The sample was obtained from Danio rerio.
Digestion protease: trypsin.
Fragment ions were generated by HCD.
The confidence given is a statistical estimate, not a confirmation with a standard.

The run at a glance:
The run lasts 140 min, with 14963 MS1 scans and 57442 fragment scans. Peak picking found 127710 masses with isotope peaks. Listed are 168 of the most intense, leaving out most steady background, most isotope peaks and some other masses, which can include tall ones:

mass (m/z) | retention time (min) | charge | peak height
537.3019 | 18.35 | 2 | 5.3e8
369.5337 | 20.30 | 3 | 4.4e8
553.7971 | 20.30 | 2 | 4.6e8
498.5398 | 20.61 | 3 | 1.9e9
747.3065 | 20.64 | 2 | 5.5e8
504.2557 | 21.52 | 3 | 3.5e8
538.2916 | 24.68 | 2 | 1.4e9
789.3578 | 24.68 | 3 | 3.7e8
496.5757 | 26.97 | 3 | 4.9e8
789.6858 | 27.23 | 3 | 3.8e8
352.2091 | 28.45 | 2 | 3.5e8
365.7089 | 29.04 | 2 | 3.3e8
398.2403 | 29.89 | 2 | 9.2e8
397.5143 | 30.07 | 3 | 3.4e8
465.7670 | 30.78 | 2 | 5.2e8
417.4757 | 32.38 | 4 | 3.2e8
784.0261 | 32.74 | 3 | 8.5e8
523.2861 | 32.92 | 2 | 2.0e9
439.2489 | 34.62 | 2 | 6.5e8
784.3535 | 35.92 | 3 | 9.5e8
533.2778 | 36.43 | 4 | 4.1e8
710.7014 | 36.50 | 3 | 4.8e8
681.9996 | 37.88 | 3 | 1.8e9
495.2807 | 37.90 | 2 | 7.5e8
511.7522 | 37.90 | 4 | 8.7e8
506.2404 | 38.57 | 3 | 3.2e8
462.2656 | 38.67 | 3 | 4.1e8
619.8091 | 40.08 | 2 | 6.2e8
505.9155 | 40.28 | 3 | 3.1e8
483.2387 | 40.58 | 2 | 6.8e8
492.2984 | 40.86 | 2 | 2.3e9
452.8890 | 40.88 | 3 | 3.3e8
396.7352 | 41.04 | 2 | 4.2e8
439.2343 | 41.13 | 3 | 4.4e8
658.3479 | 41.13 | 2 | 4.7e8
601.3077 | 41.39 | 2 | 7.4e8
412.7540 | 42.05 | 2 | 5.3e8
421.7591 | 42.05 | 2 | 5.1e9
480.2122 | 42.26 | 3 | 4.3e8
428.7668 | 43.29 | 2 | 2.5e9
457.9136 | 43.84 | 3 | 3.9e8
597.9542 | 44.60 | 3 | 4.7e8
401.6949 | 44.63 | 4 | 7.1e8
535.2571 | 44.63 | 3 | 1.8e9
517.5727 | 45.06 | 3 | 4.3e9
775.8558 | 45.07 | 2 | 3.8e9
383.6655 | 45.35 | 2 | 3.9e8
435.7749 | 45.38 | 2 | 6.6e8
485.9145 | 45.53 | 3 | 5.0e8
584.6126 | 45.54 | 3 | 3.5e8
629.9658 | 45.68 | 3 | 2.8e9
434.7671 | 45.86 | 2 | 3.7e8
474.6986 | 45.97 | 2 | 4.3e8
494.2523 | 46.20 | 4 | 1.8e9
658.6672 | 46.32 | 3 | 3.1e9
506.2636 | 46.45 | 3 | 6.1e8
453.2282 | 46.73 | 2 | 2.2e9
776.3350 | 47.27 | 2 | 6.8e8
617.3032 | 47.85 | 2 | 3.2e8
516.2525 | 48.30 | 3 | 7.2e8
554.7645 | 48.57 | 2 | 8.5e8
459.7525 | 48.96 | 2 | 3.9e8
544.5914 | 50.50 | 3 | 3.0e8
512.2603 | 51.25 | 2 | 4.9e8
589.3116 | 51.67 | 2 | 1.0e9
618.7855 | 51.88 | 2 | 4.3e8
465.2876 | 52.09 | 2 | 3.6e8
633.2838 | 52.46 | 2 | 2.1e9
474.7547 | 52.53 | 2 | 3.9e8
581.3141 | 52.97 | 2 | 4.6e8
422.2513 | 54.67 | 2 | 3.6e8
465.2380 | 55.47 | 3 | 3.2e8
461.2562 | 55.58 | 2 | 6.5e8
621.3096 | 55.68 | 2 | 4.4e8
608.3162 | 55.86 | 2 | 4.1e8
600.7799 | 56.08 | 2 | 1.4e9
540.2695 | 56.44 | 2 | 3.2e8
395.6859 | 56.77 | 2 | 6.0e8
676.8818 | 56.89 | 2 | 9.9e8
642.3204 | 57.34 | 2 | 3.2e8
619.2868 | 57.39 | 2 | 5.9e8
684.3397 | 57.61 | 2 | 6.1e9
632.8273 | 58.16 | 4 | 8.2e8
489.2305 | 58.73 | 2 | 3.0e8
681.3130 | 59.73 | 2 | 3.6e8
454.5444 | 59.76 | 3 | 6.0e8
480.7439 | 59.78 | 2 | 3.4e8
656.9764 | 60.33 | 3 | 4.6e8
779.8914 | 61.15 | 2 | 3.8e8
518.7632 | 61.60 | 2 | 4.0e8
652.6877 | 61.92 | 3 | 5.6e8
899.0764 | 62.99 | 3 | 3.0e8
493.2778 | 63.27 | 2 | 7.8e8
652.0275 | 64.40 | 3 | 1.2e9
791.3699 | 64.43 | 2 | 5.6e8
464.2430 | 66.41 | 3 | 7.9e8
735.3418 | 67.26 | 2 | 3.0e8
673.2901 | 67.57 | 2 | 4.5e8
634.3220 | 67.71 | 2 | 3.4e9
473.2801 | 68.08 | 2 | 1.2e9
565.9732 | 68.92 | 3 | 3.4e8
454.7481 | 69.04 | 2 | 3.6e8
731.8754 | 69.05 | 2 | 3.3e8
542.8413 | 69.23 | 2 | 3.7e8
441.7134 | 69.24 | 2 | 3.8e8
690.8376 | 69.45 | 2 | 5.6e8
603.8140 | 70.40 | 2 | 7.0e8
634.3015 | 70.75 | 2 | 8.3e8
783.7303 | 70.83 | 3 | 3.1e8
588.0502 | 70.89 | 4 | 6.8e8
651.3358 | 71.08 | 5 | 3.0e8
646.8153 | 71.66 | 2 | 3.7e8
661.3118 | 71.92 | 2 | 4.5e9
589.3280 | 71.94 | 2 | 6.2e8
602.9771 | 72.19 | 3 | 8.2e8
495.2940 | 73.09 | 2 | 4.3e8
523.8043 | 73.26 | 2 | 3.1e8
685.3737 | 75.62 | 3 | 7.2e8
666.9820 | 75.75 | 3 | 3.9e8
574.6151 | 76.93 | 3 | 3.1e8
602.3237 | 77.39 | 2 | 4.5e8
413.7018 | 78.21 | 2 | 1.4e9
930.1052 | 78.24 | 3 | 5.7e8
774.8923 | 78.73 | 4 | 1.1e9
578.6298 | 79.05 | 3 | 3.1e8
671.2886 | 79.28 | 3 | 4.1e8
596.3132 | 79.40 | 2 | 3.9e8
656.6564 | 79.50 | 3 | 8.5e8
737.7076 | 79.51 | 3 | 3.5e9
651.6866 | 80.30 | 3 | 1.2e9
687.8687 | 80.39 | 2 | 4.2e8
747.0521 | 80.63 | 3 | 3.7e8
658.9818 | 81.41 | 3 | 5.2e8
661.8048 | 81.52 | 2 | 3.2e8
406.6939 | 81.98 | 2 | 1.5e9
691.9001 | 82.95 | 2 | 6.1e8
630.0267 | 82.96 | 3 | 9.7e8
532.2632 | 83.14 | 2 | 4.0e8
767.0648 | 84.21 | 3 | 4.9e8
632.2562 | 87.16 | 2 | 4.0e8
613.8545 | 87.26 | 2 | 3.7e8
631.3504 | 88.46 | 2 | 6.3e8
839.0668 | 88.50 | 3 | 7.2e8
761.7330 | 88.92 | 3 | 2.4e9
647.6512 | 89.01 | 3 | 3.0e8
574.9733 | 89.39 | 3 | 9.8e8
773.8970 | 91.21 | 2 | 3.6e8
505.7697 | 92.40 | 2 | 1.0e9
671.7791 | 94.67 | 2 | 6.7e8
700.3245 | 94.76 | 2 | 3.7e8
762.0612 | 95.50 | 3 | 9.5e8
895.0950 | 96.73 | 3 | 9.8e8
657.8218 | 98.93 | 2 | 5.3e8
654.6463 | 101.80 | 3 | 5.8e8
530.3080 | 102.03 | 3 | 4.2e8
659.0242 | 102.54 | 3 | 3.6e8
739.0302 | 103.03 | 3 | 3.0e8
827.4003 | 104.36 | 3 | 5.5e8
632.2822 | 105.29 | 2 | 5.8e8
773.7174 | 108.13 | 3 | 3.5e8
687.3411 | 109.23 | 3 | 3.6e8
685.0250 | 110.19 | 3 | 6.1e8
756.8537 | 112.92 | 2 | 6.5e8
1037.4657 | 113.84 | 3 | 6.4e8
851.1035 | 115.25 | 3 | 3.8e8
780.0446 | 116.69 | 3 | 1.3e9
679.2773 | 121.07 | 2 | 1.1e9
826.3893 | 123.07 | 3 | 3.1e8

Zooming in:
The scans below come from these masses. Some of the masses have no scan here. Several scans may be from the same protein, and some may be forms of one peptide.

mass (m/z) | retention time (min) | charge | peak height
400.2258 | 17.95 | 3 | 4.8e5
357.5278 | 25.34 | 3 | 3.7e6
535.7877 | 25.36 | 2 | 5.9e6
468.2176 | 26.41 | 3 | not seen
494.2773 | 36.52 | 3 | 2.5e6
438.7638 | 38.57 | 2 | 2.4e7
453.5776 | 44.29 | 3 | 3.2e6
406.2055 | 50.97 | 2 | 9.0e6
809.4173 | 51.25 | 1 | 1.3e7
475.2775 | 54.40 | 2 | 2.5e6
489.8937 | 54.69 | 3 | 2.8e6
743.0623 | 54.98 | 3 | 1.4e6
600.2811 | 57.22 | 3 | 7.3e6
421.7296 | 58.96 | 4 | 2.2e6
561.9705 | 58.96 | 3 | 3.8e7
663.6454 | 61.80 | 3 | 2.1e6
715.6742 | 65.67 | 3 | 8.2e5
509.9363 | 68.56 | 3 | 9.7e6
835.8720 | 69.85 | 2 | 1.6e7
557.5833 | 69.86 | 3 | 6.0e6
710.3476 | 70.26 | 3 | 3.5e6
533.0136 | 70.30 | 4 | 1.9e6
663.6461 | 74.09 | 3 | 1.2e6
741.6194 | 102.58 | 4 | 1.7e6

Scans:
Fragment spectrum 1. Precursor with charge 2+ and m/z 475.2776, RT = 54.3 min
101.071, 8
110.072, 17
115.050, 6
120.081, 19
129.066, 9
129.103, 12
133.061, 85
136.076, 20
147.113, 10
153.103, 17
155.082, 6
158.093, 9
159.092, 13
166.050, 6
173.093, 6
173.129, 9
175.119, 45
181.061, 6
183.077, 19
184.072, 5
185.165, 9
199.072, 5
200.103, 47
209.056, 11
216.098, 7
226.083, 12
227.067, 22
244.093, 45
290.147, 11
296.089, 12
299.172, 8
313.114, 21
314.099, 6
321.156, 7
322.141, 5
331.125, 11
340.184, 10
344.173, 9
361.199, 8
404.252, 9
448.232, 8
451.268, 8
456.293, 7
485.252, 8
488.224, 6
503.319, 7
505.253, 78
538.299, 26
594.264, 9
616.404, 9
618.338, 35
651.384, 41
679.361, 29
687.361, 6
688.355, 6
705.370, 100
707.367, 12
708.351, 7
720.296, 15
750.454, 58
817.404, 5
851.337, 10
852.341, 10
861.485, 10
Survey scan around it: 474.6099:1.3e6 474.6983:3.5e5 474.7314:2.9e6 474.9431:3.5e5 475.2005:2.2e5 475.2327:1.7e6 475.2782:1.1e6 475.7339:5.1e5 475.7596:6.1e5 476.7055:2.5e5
Interpreted peaks: 175.12 is y1 | 451.27 is y3 | 538.30 is y4 | 651.38 is y5 | 750.45 is y6 | 200.10 is b2 | 299.17 is b3 | 158.09 is y1-NH3 | 321.16 is y2-NH3 | 861.49 is y7-NH3 | 183.08 is b2-NH3 | 101.07 is Q immonium | 136.08 is Y immonium
Proposed sequence: AQVISLYR
ID confidence: 0.99
Other candidates: none in contention

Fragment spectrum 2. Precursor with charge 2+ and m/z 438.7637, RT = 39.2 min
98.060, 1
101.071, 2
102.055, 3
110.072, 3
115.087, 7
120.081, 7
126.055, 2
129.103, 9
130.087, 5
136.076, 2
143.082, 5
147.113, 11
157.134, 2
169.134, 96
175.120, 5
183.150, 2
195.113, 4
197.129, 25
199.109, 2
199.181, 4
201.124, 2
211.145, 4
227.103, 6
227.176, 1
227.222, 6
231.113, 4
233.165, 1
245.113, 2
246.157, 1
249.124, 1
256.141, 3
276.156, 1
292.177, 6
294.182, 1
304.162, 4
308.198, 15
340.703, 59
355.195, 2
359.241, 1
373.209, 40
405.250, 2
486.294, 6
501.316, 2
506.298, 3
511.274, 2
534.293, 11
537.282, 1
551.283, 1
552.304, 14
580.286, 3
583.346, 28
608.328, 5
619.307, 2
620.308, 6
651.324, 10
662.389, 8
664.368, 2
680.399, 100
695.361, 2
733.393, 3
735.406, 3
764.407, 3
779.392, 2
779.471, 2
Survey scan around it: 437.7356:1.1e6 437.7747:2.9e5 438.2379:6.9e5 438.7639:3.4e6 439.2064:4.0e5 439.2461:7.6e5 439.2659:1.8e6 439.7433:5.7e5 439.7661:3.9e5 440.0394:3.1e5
Interpreted peaks: 147.11 is y1 | 276.16 is y2 | 373.21 is y3 | 486.29 is y4 | 583.35 is y5 | 292.18 is y5^2+ | 680.40 is y6 | 340.70 is y6^2+ | 779.47 is y7 | 197.13 is b2 | 294.18 is b3 | 129.10 is y1-H2O | 130.09 is y1-NH3 | 355.20 is y3-H2O | 662.39 is y6-H2O | 169.13 is a2 | 183.15 is int(PL-CO) | 195.11 is int(PP) | 199.11 is int(PE-CO) | 211.15 is int(PL) | 227.10 is int(PE) | 308.20 is int(PPL) | 405.25 is int(PPLP) | 534.29 is int(PPLPE) | 102.06 is E immonium
Proposed sequence: PVPPLPEK
ID confidence: 0.99
Other candidates: none in contention

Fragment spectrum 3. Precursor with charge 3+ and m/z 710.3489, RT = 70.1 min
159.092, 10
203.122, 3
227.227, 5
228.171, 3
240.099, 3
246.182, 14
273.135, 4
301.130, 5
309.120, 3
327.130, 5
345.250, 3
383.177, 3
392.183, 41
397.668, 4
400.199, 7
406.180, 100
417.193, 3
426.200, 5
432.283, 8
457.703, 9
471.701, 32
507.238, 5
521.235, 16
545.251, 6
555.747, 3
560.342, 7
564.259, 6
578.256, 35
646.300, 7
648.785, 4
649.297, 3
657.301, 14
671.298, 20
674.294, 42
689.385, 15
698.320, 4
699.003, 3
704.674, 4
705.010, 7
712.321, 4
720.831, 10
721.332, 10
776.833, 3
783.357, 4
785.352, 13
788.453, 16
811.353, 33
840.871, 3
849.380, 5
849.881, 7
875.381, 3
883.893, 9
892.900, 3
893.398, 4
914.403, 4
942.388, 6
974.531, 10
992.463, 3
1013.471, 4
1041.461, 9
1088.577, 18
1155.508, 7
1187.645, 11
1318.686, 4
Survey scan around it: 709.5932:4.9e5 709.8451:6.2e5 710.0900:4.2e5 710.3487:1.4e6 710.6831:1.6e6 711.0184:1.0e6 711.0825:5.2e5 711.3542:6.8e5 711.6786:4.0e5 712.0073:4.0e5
Interpreted peaks: 246.18 is y2 | 345.25 is y3 | 432.28 is y4 | 560.34 is y5 | 689.39 is y6 | 788.45 is y7 | 974.53 is y8 | 1088.58 is y9 | 1187.65 is y10 | 1318.69 is y11 | 417.19 is b3 | 545.25 is b4 | 674.29 is b5 | 811.35 is b6 | 406.18 is b6^2+ | 942.39 is b7 | 471.70 is b7^2+ | 1041.46 is b8 | 521.24 is b8^2+ | 1155.51 is b9 | 578.26 is b9^2+ | 671.30 is b10^2+ | 720.83 is b11^2+ | 785.35 is b12^2+ | 849.38 is b13^2+ | 892.90 is b14^2+ | 228.17 is y2-H2O | 397.67 is b6-NH3^2+ | 712.32 is b11-NH3^2+ | 776.83 is b12-NH3^2+ | 840.87 is b13-NH3^2+ | 883.89 is b14-H2O^2+ | 646.30 is a5 | 783.36 is a6 | 914.40 is a7 | 1013.47 is a8 | 704.67 is prec-NH3^3+ | 273.14 is int(NW-CO) | 301.13 is int(NW) | 400.20 is int(VNW) | 159.09 is W immonium | 705.01 is prec-NH3^3+ M+1 | 721.33 is b11^2+ M+1 | 849.88 is b13^2+ M+1 | 893.40 is b14^2+ M+1
Proposed sequence: RMEQEHMVNWVEQSVVK
ID confidence: 0.99
Other candidates: none in contention

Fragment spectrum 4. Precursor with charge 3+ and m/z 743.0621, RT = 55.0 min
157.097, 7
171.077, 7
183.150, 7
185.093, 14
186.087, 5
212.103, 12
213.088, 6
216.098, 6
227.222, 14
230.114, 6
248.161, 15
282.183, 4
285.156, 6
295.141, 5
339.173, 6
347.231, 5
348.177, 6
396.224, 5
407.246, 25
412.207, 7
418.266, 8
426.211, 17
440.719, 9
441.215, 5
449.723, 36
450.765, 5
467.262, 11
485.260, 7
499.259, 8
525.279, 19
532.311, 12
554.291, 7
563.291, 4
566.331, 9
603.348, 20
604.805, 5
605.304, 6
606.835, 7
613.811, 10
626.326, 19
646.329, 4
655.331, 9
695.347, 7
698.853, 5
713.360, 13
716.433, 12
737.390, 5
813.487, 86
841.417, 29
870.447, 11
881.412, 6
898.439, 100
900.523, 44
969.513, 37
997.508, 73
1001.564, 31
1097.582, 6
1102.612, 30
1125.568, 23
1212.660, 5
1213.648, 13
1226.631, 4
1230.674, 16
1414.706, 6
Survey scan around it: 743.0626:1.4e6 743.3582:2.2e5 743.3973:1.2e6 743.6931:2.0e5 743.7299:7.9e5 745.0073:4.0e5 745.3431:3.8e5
Interpreted peaks: 248.16 is y2 | 347.23 is y3 | 418.27 is y4 | 532.31 is y5 | 603.35 is y6 | 716.43 is y7 | 813.49 is y8 | 407.25 is y8^2+ | 900.52 is y9 | 450.77 is y9^2+ | 1001.56 is y10 | 1102.61 is y11 | 1230.67 is y12 | 426.21 is b4 | 525.28 is b5 | 626.33 is b6 | 713.36 is b7 | 841.42 is b8 | 898.44 is b9 | 449.72 is b9^2+ | 997.51 is b10 | 499.26 is b10^2+ | 1125.57 is b11 | 563.29 is b11^2+ | 613.81 is b12^2+ | 1414.71 is b14 | 1212.66 is y12-H2O | 1213.65 is y12-NH3 | 606.84 is y12-H2O^2+ | 695.35 is b7-H2O | 348.18 is b7-H2O^2+ | 412.21 is b8-H2O^2+ | 881.41 is b9-NH3 | 440.72 is b9-H2O^2+ | 441.22 is b9-NH3^2+ | 604.81 is b12-H2O^2+ | 605.30 is b12-NH3^2+ | 655.33 is b13-H2O^2+ | 698.85 is b14-H2O^2+ | 870.45 is a9 | 969.51 is a10 | 737.39 is prec-NH3^3+ | 157.10 is int(GV) | 185.09 is int(SP) | 186.09 is int(QG) | 212.10 is int(QT-H2O) | 213.09 is int(PD) | 216.10 is int(SQ) | 230.11 is int(QT) | 282.18 is int(PLA) | 285.16 is int(QGV) | 396.22 is int(PLAN) | 467.26 is int(PLANA) | 566.33 is int(PLANAV)
Proposed sequence: RGPDVTSQGVQTTSPLANAVTK
ID confidence: 0.99
Other candidates: none in contention

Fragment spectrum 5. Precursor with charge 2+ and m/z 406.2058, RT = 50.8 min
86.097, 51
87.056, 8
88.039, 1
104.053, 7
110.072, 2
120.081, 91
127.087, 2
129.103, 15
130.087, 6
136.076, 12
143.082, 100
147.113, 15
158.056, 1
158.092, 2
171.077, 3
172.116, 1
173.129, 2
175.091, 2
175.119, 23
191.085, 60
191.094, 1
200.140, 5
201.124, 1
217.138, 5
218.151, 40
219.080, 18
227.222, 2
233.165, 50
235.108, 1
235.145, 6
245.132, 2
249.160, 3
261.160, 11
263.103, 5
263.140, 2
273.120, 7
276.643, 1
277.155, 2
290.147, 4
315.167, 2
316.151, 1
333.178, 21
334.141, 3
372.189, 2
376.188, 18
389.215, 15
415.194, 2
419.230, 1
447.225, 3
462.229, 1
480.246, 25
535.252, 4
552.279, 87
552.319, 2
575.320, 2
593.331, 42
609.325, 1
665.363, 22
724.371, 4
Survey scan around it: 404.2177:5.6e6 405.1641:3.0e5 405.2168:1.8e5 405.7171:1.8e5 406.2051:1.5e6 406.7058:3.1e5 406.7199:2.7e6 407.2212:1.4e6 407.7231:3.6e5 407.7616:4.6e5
Interpreted peaks: 147.11 is y1 | 218.15 is y2 | 333.18 is y3 | 480.25 is y4 | 593.33 is y5 | 724.37 is y6 | 219.08 is b2 | 129.10 is y1-H2O | 130.09 is y1-NH3 | 200.14 is y2-H2O | 201.12 is y2-NH3 | 315.17 is y3-H2O | 316.15 is y3-NH3 | 575.32 is y5-H2O | 191.09 is a2 | 217.14 is int(ML-CO) | 233.17 is int(LF-CO) | 235.11 is int(FD-CO) | 245.13 is int(ML) | 261.16 is int(LF) | 263.10 is int(FD) | 334.14 is int(FDA) | 376.19 is int(LFD) | 447.23 is int(LFDA) | 86.10 is L/I immonium | 88.04 is D immonium | 104.05 is M immonium | 120.08 is F immonium
Proposed sequence: SMLFDAK
ID confidence: 0.99
Other candidates: none in contention

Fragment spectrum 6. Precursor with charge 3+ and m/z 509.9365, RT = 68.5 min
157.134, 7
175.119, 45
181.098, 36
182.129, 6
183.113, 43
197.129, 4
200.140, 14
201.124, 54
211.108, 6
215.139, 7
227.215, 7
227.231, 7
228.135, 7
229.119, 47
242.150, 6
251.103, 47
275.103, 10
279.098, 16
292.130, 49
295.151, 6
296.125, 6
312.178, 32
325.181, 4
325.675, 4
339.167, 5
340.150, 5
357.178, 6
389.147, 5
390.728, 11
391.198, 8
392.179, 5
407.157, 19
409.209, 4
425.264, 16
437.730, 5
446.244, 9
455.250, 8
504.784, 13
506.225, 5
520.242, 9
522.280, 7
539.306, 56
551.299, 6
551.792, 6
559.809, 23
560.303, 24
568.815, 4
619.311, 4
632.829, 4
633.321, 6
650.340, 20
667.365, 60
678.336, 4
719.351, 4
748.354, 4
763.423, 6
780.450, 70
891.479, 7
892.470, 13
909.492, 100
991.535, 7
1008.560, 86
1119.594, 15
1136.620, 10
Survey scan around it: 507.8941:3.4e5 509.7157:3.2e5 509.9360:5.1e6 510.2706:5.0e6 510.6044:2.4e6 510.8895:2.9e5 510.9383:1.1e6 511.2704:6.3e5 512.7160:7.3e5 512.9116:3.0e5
Interpreted peaks: 175.12 is y1 | 312.18 is y2 | 425.26 is y3 | 539.31 is y4 | 667.37 is y5 | 780.45 is y6 | 390.73 is y6^2+ | 909.49 is y7 | 455.25 is y7^2+ | 1008.56 is y8 | 504.78 is y8^2+ | 1136.62 is y9 | 568.82 is y9^2+ | 650.34 is y10^2+ | 229.12 is b2 | 392.18 is b3 | 520.24 is b4 | 619.31 is b5 | 748.35 is b6 | 295.15 is y2-NH3 | 522.28 is y4-NH3 | 325.68 is y5-NH3^2+ | 763.42 is y6-NH3 | 891.48 is y7-H2O | 892.47 is y7-NH3 | 446.24 is y7-H2O^2+ | 991.54 is y8-NH3 | 1119.59 is y9-NH3 | 559.81 is y9-H2O^2+ | 560.30 is y9-NH3^2+ | 211.11 is b2-H2O | 201.12 is a2 | 200.14 is int(QV-CO) | 228.14 is int(QV) | 242.15 is int(LQ) | 251.10 is int(DY-CO) | 279.10 is int(DY) | 292.13 is int(YQ) | 339.17 is int(QVE-H2O) | 357.18 is int(QVE) | 391.20 is int(YQV) | 407.16 is int(DYQ) | 506.23 is int(DYQV)
Proposed sequence: LDYQVELQNLHR
ID confidence: 0.99
Other candidates: none in contention

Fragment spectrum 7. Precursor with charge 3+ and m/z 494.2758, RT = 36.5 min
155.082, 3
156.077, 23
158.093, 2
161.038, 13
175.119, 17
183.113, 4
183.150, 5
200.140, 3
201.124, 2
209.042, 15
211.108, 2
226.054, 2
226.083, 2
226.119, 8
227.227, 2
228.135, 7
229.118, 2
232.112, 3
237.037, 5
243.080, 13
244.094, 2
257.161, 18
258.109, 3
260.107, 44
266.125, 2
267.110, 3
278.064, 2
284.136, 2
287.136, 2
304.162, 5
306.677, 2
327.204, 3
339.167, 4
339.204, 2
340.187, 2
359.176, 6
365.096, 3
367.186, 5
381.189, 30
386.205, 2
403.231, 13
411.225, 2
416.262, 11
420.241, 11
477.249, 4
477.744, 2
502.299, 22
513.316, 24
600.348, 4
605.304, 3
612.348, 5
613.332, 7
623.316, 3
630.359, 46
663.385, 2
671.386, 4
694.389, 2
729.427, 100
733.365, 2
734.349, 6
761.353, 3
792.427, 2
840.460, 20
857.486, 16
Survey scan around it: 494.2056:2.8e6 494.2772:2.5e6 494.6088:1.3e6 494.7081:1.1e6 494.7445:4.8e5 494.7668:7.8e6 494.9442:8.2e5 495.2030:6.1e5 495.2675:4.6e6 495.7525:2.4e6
Interpreted peaks: 175.12 is y1 | 416.26 is y4 | 513.32 is y5 | 257.16 is y5^2+ | 600.35 is y6 | 671.39 is y7 | 244.09 is b2 | 158.09 is y1-NH3 | 226.08 is b2-H2O | 663.39 is b6-H2O | 792.43 is b7-H2O
Proposed sequence: ENVKPIEASPGIAR
ID confidence: 0.90
Other candidates: none in contention
Looks chimeric with: MQVQVVER, 2+, precursor 494.77. Ions: 260.11 is b2 | 304.16 is y2 | 359.18 is b3 | 403.23 is y3 | 502.30 is y4 | 630.36 is y5 | 729.43 is y6 | 857.49 is y7

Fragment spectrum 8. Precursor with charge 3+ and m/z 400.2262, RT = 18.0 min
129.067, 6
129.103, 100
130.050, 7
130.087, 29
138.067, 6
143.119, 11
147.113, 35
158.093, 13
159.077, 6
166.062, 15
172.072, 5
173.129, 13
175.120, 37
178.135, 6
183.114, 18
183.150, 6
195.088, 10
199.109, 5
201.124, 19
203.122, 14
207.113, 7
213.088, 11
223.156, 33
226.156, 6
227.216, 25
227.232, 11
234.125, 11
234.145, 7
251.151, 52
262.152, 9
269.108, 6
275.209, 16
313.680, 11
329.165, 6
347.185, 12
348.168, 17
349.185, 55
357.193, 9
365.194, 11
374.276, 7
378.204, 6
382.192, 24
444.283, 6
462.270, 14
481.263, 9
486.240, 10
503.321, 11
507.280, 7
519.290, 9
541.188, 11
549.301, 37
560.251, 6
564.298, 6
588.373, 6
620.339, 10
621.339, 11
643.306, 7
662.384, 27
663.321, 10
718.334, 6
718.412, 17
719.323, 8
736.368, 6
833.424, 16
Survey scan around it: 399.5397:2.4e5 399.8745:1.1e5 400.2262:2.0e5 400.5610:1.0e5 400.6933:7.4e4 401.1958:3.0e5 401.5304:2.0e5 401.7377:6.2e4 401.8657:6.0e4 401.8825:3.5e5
Interpreted peaks: 147.11 is y1 | 275.21 is y2 | 374.28 is y3 | 503.32 is y4 | 718.41 is y6 | 251.15 is b2 | 382.19 is b3 | 481.26 is b4 | 129.10 is y1-H2O | 130.09 is y1-NH3 | 564.30 is b5-H2O | 223.16 is a2
Proposed sequence: LHMVTNEVKK
ID confidence: 0.99
Other candidates: none in contention
Looks chimeric with: QVHPDTGISSR, 3+, precursor 399.54. Ions: 175.12 is y1 | 262.15 is y2 | 349.19 is y3 | 365.19 is b3 | 462.27 is y4 | 519.29 is y5 | 620.34 is y6

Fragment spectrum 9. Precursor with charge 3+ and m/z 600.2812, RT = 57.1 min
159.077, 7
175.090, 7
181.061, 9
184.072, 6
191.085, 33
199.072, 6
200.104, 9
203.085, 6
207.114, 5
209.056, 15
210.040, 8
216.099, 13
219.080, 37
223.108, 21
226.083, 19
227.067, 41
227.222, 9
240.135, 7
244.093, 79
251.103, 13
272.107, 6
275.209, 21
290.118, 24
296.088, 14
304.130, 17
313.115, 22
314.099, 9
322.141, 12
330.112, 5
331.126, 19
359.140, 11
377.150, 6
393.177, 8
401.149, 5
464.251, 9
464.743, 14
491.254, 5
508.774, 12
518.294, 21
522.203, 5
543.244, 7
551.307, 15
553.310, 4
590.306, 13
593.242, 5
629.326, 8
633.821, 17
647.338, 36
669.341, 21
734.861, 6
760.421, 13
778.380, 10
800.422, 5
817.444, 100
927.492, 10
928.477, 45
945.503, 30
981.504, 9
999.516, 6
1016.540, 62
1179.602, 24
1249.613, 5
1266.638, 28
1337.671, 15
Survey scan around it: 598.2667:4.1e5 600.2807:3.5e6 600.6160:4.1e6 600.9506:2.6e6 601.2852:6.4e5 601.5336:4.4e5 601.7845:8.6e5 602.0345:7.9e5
Interpreted peaks: 275.21 is y2 | 518.29 is y4 | 647.34 is y5 | 760.42 is y6 | 817.44 is y7 | 945.50 is y8 | 1016.54 is y9 | 508.77 is y9^2+ | 1179.60 is y10 | 590.31 is y10^2+ | 1266.64 is y11 | 633.82 is y11^2+ | 1337.67 is y12 | 669.34 is y12^2+ | 734.86 is y13^2+ | 778.38 is y14^2+ | 244.09 is b2 | 331.13 is b3 | 629.33 is y5-H2O | 800.42 is y7-NH3 | 927.49 is y8-H2O | 928.48 is y8-NH3 | 464.25 is y8-H2O^2+ | 464.74 is y8-NH3^2+ | 999.52 is y9-NH3 | 1249.61 is y11-NH3 | 226.08 is b2-H2O | 227.07 is b2-NH3 | 313.12 is b3-H2O | 314.10 is b3-NH3 | 216.10 is a2 | 159.08 is int(AS) | 175.09 is int(MA-CO) | 191.09 is int(SM-CO) | 200.10 is int(AQ) | 203.09 is int(MA) | 219.08 is int(SM) | 223.11 is int(SY-CO) | 251.10 is int(SY) | 272.11 is int(SMA-H2O) | 290.12 is int(SMA) | 304.13 is int(ASY-H2O) | 322.14 is int(ASY) | 377.15 is int(SMAS) | 393.18 is int(ASYA)
Proposed sequence: DQSMASYAQGIENEKK
ID confidence: 0.99
Other candidates: none in contention

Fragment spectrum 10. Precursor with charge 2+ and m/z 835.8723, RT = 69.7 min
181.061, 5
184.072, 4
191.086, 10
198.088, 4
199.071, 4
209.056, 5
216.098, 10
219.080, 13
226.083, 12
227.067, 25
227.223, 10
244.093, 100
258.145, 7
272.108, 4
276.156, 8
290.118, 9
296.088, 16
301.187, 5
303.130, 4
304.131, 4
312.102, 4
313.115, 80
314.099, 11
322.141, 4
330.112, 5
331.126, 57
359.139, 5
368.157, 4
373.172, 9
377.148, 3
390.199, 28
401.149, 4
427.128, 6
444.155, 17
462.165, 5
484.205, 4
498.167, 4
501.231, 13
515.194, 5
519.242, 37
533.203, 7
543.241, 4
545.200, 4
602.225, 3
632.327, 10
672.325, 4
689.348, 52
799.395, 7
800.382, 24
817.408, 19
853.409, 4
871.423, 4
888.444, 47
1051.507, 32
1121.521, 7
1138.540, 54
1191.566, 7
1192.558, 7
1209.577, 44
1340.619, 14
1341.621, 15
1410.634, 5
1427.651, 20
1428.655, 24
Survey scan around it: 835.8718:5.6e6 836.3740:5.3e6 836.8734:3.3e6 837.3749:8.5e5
Relative to scan 9, the neutral mass is about 128.09 Da lighter. Recurring here: that scan's b2 and b3. Shifted by that mass: that scan's y4 to 390.20 (y3 here), y5 to 519.24 (y4 here), y6 to 632.33 (y5 here), y7 to 689.35 (y6 here), y8 to 817.41 (y7 here).
Interpreted peaks: 276.16 is y2 | 390.20 is y3 | 519.24 is y4 | 632.33 is y5 | 689.35 is y6 | 817.41 is y7 | 888.44 is y8 | 1051.51 is y9 | 1138.54 is y10 | 1209.58 is y11 | 1340.62 is y12 | 1427.65 is y13 | 244.09 is b2 | 331.13 is b3 | 462.17 is b4 | 533.20 is b5 | 258.15 is y2-H2O | 373.17 is y3-NH3 | 501.23 is y4-H2O | 672.33 is y6-NH3 | 799.40 is y7-H2O | 800.38 is y7-NH3 | 871.42 is y8-NH3 | 1121.52 is y10-NH3 | 1191.57 is y11-H2O | 1192.56 is y11-NH3 | 1410.63 is y13-NH3 | 226.08 is b2-H2O | 227.07 is b2-NH3 | 313.12 is b3-H2O | 314.10 is b3-NH3 | 444.16 is b4-H2O | 515.19 is b5-H2O | 602.23 is b6-H2O | 216.10 is a2 | 303.13 is a3 | 191.09 is int(SM-CO) | 219.08 is int(SM) | 272.11 is int(SMA-H2O) | 290.12 is int(SMA) | 304.13 is int(ASY-H2O) | 322.14 is int(ASY) | 377.15 is int(SMAS) | 1341.62 is y12 M+1 | 1428.66 is y13 M+1
Proposed sequence: DQSMASYAQGIENEK
ID confidence: 0.99
Other candidates: none in contention

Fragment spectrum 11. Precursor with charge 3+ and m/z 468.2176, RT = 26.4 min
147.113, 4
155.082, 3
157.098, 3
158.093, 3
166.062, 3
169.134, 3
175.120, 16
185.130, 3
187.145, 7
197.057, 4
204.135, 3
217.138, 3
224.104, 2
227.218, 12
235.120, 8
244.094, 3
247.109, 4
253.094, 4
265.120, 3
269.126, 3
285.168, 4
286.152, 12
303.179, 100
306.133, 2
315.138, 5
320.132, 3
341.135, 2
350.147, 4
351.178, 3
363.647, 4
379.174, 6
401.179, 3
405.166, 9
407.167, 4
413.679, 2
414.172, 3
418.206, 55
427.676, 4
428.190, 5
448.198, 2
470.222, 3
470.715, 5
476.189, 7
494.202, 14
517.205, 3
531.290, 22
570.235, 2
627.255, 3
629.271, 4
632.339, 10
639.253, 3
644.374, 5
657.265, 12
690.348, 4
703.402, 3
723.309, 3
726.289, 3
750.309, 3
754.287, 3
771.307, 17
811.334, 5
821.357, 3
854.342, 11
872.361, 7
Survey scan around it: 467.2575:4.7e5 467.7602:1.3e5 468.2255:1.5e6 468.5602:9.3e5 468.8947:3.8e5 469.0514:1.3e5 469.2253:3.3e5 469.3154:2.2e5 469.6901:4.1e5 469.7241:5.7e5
Interpreted peaks: 175.12 is y1 | 303.18 is y2 | 418.21 is y3 | 531.29 is y4 | 632.34 is y5 | 379.17 is b4 | 494.20 is b5 | 657.27 is b6 | 771.31 is b7 | 872.36 is b8 | 158.09 is y1-NH3 | 285.17 is y2-H2O | 286.15 is y2-NH3 | 401.18 is y3-NH3 | 224.10 is b3-H2O | 476.19 is b5-H2O | 639.25 is b6-H2O | 320.13 is b6-H2O^2+ | 754.29 is b7-NH3 | 854.34 is b8-H2O | 427.68 is b8-H2O^2+ | 351.18 is a4 | 629.27 is a6 | 155.08 is int(GP) | 235.12 is int(PH) | 244.09 is int(DQ) | 253.09 is int(HD) | 350.15 is int(PHD) | 407.17 is int(GPHD) | 627.26 is int(PHDYN)
Proposed sequence: SGPHDYNTIDQR
ID confidence: 0.99
Other candidates: none in contention

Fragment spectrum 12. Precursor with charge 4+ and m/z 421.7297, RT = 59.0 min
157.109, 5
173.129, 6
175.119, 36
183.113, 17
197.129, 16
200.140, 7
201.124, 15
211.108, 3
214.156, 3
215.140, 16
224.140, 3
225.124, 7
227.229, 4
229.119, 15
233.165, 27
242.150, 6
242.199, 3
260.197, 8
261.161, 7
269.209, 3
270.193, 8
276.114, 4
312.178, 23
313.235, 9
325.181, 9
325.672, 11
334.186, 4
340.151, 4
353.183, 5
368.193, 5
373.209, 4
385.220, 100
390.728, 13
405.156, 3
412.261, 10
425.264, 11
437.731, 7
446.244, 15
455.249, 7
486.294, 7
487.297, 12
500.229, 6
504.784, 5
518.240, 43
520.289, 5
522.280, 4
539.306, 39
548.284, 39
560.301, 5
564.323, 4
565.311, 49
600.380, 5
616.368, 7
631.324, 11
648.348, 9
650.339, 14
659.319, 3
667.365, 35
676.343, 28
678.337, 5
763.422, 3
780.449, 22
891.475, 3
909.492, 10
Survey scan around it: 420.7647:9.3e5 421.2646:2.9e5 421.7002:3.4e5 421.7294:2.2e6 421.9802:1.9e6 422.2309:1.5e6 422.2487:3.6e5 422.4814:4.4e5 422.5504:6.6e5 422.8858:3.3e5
Compared with scan 6, the neutral mass is about 156.10 Da heavier. The peaks in common include that scan's y4, y5, y6, y6^2+, y7, y7^2+, y8^2+ and y10^2+. Shifted by that mass: scan 6's b2 to 385.22 (b3 here), b3 to 548.28 (b4 here), b4 to 676.34 (b5 here).
Interpreted peaks: 175.12 is y1 | 312.18 is y2 | 425.26 is y3 | 539.31 is y4 | 667.37 is y5 | 334.19 is y5^2+ | 780.45 is y6 | 390.73 is y6^2+ | 909.49 is y7 | 455.25 is y7^2+ | 504.78 is y8^2+ | 650.34 is y10^2+ | 270.19 is b2 | 385.22 is b3 | 548.28 is b4 | 676.34 is b5 | 157.11 is y1-H2O | 522.28 is y4-NH3 | 325.67 is y5-NH3^2+ | 763.42 is y6-NH3 | 891.48 is y7-H2O | 446.24 is y7-H2O^2+ | 560.30 is y9-NH3^2+ | 368.19 is b3-NH3 | 659.32 is b5-NH3 | 242.20 is a2 | 520.29 is a4 | 648.35 is a5 | 201.12 is int(LD-CO) | 214.16 is int(LQ-CO) | 229.12 is int(LD) | 242.15 is int(LQ)
Proposed sequence: RLDYQVELQNLHR
ID confidence: 0.99
Other candidates: none in contention

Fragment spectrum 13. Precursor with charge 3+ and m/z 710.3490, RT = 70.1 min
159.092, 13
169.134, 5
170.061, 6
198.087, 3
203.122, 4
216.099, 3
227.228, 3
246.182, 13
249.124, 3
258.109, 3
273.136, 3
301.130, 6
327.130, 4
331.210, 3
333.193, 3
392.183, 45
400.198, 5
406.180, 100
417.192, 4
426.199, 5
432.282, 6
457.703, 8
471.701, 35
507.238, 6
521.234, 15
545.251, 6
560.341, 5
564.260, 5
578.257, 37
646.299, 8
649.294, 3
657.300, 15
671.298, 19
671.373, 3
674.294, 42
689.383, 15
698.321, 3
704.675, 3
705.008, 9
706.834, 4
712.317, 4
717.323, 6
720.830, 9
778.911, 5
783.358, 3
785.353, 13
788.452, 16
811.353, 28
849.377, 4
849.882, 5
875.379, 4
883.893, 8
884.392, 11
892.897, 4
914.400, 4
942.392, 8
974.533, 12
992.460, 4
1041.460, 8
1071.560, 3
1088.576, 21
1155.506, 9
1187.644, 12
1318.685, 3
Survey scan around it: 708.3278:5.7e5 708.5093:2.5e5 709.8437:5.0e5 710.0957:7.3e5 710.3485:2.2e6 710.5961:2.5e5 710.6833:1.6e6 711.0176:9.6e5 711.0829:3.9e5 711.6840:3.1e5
The same precursor as scan 3 and at about the same time. Recurring here: that scan's y4, y5, y6, y7, y8, y9, y10 and y11.
Interpreted peaks: 246.18 is y2 | 432.28 is y4 | 560.34 is y5 | 689.38 is y6 | 788.45 is y7 | 974.53 is y8 | 1088.58 is y9 | 1187.64 is y10 | 1318.69 is y11 | 417.19 is b3 | 545.25 is b4 | 674.29 is b5 | 811.35 is b6 | 406.18 is b6^2+ | 942.39 is b7 | 471.70 is b7^2+ | 1041.46 is b8 | 521.23 is b8^2+ | 1155.51 is b9 | 578.26 is b9^2+ | 671.30 is b10^2+ | 720.83 is b11^2+ | 785.35 is b12^2+ | 849.38 is b13^2+ | 892.90 is b14^2+ | 671.37 is y6-H2O | 712.32 is b11-NH3^2+ | 883.89 is b14-H2O^2+ | 884.39 is b14-NH3^2+ | 646.30 is a5 | 783.36 is a6 | 914.40 is a7 | 704.68 is prec-NH3^3+ | 198.09 is int(QS-H2O) | 216.10 is int(QS) | 258.11 is int(EQ) | 273.14 is int(NW-CO) | 301.13 is int(NW) | 400.20 is int(VNW) | 159.09 is W immonium | 849.88 is b13^2+ M+1
Proposed sequence: RMEQEHMVNWVEQSVVK
ID confidence: 0.99
Other candidates: none in contention

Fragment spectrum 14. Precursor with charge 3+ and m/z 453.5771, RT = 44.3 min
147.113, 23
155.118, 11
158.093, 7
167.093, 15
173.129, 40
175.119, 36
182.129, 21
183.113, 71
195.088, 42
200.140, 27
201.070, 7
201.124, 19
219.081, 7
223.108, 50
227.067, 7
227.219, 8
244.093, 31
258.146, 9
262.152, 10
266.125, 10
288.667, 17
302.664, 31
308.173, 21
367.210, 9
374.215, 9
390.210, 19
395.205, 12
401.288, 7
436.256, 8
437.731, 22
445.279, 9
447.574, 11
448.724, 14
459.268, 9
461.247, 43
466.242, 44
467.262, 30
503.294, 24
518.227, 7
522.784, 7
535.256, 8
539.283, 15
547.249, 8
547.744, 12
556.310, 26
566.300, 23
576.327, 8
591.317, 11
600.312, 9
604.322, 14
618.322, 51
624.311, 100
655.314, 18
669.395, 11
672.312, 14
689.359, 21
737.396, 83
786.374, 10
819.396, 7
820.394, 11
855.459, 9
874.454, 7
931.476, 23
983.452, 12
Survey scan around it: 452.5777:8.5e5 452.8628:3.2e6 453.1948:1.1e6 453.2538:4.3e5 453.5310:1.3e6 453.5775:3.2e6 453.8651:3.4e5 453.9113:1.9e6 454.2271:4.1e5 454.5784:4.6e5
Interpreted peaks: 175.12 is y1 | 374.22 is y3 | 461.25 is y4 | 624.31 is y5 | 737.40 is y6 | 874.45 is y7 | 437.73 is y7^2+ | 931.48 is y8 | 466.24 is y8^2+ | 522.78 is y9^2+ | 566.30 is y10^2+ | 158.09 is y1-NH3 | 467.26 is b5-H2O | 604.32 is b6-H2O | 302.66 is b6-H2O^2+ | 200.14 is a2 | 447.57 is prec-H2O^3+ | 258.15 is int(SIG) | 308.17 is int(IGH) | 395.21 is int(SIGH)
Proposed sequence: QVSIGHLYSAQR
ID confidence: 0.99
Other candidates: none in contention
Looks chimeric with: KLEGQLADLQSR, 3+, precursor 453.25. Ions: 262.15 is y2 | 390.21 is y3 | 503.29 is y4 | 556.31 is b5 | 618.32 is y5 | 669.40 is b6 | 689.36 is y6 | 855.46 is b8

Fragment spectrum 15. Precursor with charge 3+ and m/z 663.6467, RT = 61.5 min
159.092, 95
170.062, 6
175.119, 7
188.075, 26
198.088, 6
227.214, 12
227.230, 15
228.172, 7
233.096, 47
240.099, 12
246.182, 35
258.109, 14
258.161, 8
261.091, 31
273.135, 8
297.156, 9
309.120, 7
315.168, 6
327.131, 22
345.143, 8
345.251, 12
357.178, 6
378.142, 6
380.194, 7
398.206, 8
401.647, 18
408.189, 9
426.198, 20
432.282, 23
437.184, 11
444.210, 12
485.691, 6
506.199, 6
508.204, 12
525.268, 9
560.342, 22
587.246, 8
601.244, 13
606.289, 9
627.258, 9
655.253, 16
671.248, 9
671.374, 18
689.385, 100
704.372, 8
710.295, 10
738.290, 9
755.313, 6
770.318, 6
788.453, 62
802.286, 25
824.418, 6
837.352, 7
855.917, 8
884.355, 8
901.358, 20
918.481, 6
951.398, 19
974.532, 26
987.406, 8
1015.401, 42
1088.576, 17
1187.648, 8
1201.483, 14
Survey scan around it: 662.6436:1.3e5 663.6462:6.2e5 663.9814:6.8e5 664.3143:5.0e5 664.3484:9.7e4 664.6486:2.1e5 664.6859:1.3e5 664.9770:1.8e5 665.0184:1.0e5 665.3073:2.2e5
Relative to scan 3, this peptide measures about 140.11 Da lighter. Shared peaks include scan 3's y3, y4, y5, y6, y7, y8, y9 and y10. Moved by the same mass, divided by the ion's charge: that scan's b7 to 802.29 (b6 here), b7^2+ to 401.65 (b6^2+ here), b8 to 901.36 (b7 here), b9 to 1015.40 (b8 here), b9^2+ to 508.20 (b8^2+ here).
Interpreted peaks: 246.18 is y2 | 345.25 is y3 | 432.28 is y4 | 560.34 is y5 | 689.39 is y6 | 788.45 is y7 | 974.53 is y8 | 1088.58 is y9 | 1187.65 is y10 | 261.09 is b2 | 655.25 is b5 | 802.29 is b6 | 401.65 is b6^2+ | 901.36 is b7 | 1015.40 is b8 | 508.20 is b8^2+ | 1201.48 is b9 | 601.24 is b9^2+ | 228.17 is y2-H2O | 671.37 is y6-H2O | 855.92 is y14-H2O^2+ | 738.29 is b6-CH4SO | 951.40 is b8-CH4SO | 770.32 is b12-H2O^2+ | 233.10 is a2 | 627.26 is a5 | 987.41 is a8 | 240.10 is int(EQ-H2O) | 258.11 is int(EQ) | 297.16 is int(QSV-H2O) | 315.17 is int(QSV) | 327.13 is int(EQS-H2O) | 345.14 is int(EQS) | 357.18 is int(VEQ) | 444.21 is int(VEQS) | 159.09 is W immonium
Proposed sequence: MEQEHM[+15.9949]VNWVEQSVVK
ID confidence: 0.98
Other candidates: none in contention

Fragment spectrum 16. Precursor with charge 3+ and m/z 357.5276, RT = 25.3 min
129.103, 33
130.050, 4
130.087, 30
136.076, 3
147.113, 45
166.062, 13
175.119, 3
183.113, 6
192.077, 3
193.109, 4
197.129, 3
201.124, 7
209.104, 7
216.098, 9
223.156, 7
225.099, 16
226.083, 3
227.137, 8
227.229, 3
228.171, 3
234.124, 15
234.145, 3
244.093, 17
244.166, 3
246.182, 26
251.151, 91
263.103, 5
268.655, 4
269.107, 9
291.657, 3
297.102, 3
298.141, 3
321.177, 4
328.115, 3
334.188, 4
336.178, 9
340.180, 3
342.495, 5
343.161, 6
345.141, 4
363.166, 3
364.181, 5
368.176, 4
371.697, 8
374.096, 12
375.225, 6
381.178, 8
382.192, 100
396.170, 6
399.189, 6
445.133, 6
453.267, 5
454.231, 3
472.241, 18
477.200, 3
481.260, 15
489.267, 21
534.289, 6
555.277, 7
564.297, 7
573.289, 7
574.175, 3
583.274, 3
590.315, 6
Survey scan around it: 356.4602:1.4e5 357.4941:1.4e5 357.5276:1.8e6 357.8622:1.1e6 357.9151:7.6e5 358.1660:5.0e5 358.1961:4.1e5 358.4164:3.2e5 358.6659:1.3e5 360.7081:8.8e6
Against scan 8, this peptide measures about 128.10 Da lighter. Recurring here: that scan's b2, b3, b4 and y1. Moved by the same mass: scan 8's y3 to 246.18 (y2 here), y4 to 375.23 (y3 here), y6 to 590.32 (y5 here).
Interpreted peaks: 147.11 is y1 | 246.18 is y2 | 375.23 is y3 | 489.27 is y4 | 590.32 is y5 | 251.15 is b2 | 382.19 is b3 | 481.26 is b4 | 291.66 is b5^2+ | 129.10 is y1-H2O | 130.09 is y1-NH3 | 228.17 is y2-H2O | 472.24 is y4-NH3 | 573.29 is y5-NH3 | 364.18 is b3-H2O | 564.30 is b5-H2O | 223.16 is a2 | 453.27 is a4 | 183.11 is int(VT-H2O) | 201.12 is int(VT) | 216.10 is int(TN) | 226.08 is int(NE-H2O) | 244.09 is int(NE) | 269.11 is int(HM) | 343.16 is int(NEV) | 345.14 is int(TNE) | 368.18 is int(HMV)
Proposed sequence: LHMVTNEVK
ID confidence: 0.99
Other candidates: none in contention

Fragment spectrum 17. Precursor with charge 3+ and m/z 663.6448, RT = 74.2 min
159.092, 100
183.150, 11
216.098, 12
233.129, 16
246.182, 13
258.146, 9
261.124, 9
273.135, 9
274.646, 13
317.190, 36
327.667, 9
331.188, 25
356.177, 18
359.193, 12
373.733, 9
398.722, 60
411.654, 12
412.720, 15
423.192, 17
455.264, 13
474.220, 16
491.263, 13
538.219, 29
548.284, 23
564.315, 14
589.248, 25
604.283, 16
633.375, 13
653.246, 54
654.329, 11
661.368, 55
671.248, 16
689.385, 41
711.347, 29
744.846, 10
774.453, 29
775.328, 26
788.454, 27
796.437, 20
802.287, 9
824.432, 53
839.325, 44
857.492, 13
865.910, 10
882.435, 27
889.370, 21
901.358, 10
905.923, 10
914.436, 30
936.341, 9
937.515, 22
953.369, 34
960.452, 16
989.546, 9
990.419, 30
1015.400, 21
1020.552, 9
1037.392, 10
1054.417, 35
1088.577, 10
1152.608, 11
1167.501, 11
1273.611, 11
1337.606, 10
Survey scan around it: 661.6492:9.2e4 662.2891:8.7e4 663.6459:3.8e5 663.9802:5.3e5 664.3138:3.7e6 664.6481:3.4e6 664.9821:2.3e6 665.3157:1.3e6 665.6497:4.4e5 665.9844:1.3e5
Same precursor as scan 15, but 13 min later. A modification may sit on another residue here, which would move the fragments between the two sites. Recurring here: that scan's b6, b7, b8, y2, y6, y7 and y9.
Interpreted peaks: 246.18 is y2 | 689.39 is y6 | 788.45 is y7 | 1088.58 is y9 | 671.25 is b5 | 802.29 is b6 | 901.36 is b7 | 1015.40 is b8 | 159.09 is W immonium
Proposed sequence: M[+15.9949]EQEHMVNWVEQSVVK
ID confidence: 0.75
Other candidates: MEQEHM[+15.9949]VNWVEQSVVK [0.10]
Too few site-determining ions to place the modification firmly.

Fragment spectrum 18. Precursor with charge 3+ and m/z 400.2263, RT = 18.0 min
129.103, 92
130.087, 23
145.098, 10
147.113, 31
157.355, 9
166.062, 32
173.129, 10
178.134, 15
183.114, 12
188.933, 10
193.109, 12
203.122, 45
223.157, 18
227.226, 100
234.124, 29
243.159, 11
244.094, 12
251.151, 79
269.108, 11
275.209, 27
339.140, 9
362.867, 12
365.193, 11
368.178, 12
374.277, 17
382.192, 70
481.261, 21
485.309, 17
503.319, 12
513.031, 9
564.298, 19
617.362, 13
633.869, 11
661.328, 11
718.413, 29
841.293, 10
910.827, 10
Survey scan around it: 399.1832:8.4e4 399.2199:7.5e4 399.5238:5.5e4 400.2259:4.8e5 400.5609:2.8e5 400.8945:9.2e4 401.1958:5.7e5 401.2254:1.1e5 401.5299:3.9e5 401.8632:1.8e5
Same precursor as scan 8 and at about the same time. Recurring here: scan 8's b2, b3, b4, y1, y2, y3, y4 and y6.
Interpreted peaks: 147.11 is y1 | 275.21 is y2 | 374.28 is y3 | 503.32 is y4 | 617.36 is y5 | 718.41 is y6 | 251.15 is b2 | 382.19 is b3 | 481.26 is b4 | 129.10 is y1-H2O | 130.09 is y1-NH3 | 485.31 is y4-H2O | 243.16 is y4-H2O^2+ | 564.30 is b5-H2O | 223.16 is a2 | 244.09 is int(NE) | 269.11 is int(HM) | 368.18 is int(HMV)
Proposed sequence: LHMVTNEVKK
ID confidence: 0.99
Other candidates: none in contention

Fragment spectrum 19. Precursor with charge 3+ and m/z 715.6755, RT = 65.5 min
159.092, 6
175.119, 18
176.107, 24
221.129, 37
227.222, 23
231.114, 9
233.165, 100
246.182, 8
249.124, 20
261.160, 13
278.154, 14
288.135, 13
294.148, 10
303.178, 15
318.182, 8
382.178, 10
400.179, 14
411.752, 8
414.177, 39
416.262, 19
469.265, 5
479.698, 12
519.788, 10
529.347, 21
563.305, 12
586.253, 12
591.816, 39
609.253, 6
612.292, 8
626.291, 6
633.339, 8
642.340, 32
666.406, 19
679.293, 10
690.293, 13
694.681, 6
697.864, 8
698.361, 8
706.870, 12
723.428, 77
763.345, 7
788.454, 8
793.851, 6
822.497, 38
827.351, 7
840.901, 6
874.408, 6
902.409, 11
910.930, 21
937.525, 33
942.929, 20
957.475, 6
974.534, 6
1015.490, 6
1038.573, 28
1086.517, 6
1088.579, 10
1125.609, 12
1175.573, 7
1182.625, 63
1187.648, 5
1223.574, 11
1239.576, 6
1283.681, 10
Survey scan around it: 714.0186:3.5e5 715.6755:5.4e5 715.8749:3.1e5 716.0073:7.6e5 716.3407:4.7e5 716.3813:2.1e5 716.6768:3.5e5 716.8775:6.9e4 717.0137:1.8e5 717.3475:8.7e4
Against scan 13, this peptide measures about 15.98 Da heavier. The peaks in common include that scan's y2, y7, y8, y9 and y10. Shifted by that mass, divided by the ion's charge: that scan's b6 to 827.35, b6^2+ to 414.18, b7^2+ to 479.70, b9^2+ to 586.25, b10^2+ to 679.29.
Interpreted peaks: 246.18 is y2 | 788.45 is y7 | 974.53 is y8 | 1088.58 is y9 | 1187.65 is y10 | 690.29 is b5 | 827.35 is b6 | 414.18 is b6^2+ | 479.70 is b7^2+ | 586.25 is b9^2+ | 679.29 is b10^2+ | 626.29 is b5-CH4SO | 159.09 is W immonium
Proposed sequence: RM[+15.9949]EQEHMVNWVEQSVVK
ID confidence: 0.90
Other candidates: none in contention

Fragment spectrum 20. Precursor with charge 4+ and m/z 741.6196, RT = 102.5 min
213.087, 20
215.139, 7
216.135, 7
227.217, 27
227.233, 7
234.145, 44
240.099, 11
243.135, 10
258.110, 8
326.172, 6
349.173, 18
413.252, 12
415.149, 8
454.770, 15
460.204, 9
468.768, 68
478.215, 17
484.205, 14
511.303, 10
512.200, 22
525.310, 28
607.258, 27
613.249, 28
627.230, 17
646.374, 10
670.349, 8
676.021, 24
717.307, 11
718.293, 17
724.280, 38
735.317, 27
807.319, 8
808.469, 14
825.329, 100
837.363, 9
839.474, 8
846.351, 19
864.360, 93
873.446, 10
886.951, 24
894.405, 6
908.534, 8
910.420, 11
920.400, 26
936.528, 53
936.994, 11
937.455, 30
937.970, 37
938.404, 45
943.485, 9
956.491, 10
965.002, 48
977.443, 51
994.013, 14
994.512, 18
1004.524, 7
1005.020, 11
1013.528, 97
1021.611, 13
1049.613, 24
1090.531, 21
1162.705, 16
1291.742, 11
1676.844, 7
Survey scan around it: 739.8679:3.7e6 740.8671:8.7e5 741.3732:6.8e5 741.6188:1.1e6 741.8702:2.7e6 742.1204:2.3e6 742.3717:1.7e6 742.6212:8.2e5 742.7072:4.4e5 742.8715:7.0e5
Interpreted peaks: no assignments
Proposed sequence: no confident match

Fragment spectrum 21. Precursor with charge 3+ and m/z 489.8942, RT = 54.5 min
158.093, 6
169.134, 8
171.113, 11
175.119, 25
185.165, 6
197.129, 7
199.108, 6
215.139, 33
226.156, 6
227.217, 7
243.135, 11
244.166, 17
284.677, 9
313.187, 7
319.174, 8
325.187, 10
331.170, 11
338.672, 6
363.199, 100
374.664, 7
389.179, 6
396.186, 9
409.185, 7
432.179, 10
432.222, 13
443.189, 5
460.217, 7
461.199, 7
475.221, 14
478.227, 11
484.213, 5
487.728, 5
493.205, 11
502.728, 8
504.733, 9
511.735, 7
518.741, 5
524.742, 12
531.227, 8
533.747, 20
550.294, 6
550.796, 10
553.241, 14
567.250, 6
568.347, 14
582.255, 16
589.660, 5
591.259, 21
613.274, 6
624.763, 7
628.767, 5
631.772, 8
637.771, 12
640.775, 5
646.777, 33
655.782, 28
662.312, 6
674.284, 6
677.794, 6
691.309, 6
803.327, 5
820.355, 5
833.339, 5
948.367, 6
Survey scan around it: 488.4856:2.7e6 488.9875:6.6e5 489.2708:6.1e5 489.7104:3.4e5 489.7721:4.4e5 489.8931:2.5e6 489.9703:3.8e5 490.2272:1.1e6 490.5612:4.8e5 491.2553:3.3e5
Interpreted peaks: no assignments
Proposed sequence: unknown

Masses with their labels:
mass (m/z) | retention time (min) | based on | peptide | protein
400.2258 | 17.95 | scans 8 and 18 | LHMVTNEVKK | atp5pb
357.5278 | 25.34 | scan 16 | LHMVTNEVK | atp5pb
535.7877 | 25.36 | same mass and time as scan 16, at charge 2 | LHMVTNEVK | atp5pb
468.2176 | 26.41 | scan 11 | SGPHDYNTIDQR | atxn2
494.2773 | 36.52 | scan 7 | ENVKPIEASPGIAR | atxn2
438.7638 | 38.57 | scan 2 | PVPPLPEK | atp5pb
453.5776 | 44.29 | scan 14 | QVSIGHLYSAQR | lyrm4
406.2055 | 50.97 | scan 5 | SMLFDAK | atp5pb
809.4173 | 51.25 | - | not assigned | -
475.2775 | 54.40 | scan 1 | AQVISLYR | lyrm4
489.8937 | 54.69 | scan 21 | not assigned | -
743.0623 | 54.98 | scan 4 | RGPDVTSQGVQTTSPLANAVTK | atxn2
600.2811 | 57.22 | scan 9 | DQSMASYAQGIENEKK | atp5pb
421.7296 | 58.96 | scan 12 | RLDYQVELQNLHR | atp5pb
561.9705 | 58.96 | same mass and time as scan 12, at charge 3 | RLDYQVELQNLHR | atp5pb
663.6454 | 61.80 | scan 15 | MEQEHM[+15.9949]VNWVEQSVVK | atp5pb
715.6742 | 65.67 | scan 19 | RM[+15.9949]EQEHMVNWVEQSVVK | atp5pb
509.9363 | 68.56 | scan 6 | LDYQVELQNLHR | atp5pb
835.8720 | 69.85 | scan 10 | DQSMASYAQGIENEK | atp5pb
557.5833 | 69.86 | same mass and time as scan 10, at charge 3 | DQSMASYAQGIENEK | atp5pb
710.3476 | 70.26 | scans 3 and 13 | RMEQEHMVNWVEQSVVK | atp5pb
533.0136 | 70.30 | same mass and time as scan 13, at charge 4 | RMEQEHMVNWVEQSVVK | atp5pb
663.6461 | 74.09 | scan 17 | M[+15.9949]EQEHMVNWVEQSVVK (site uncertain) | atp5pb
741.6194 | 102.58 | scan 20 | not assigned | -

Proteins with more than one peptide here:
- Scans 1 and 14: 2 peptides of LYR motif-containing protein 4 (lyrm4, B8JLQ0). These scans cover residues 7-14 and 69-80 of its 89 residues.
- Scans 2, 3, 5, 6, 8, 9, 10, 12, 13, 15, 16, 17, 18 and 19: 10 peptides of ATP synthase subunit b (atp5pb, Q5XJJ3). These scans cover residues 39-46, 136-151, 160-166 and 182-221 of its 252 residues.
- Scans 4, 7 and 11: 3 peptides of Ataxin-2 (atxn2, A2CF31). These scans cover residues 321-332, 548-561 and 671-692 of its 1112 residues.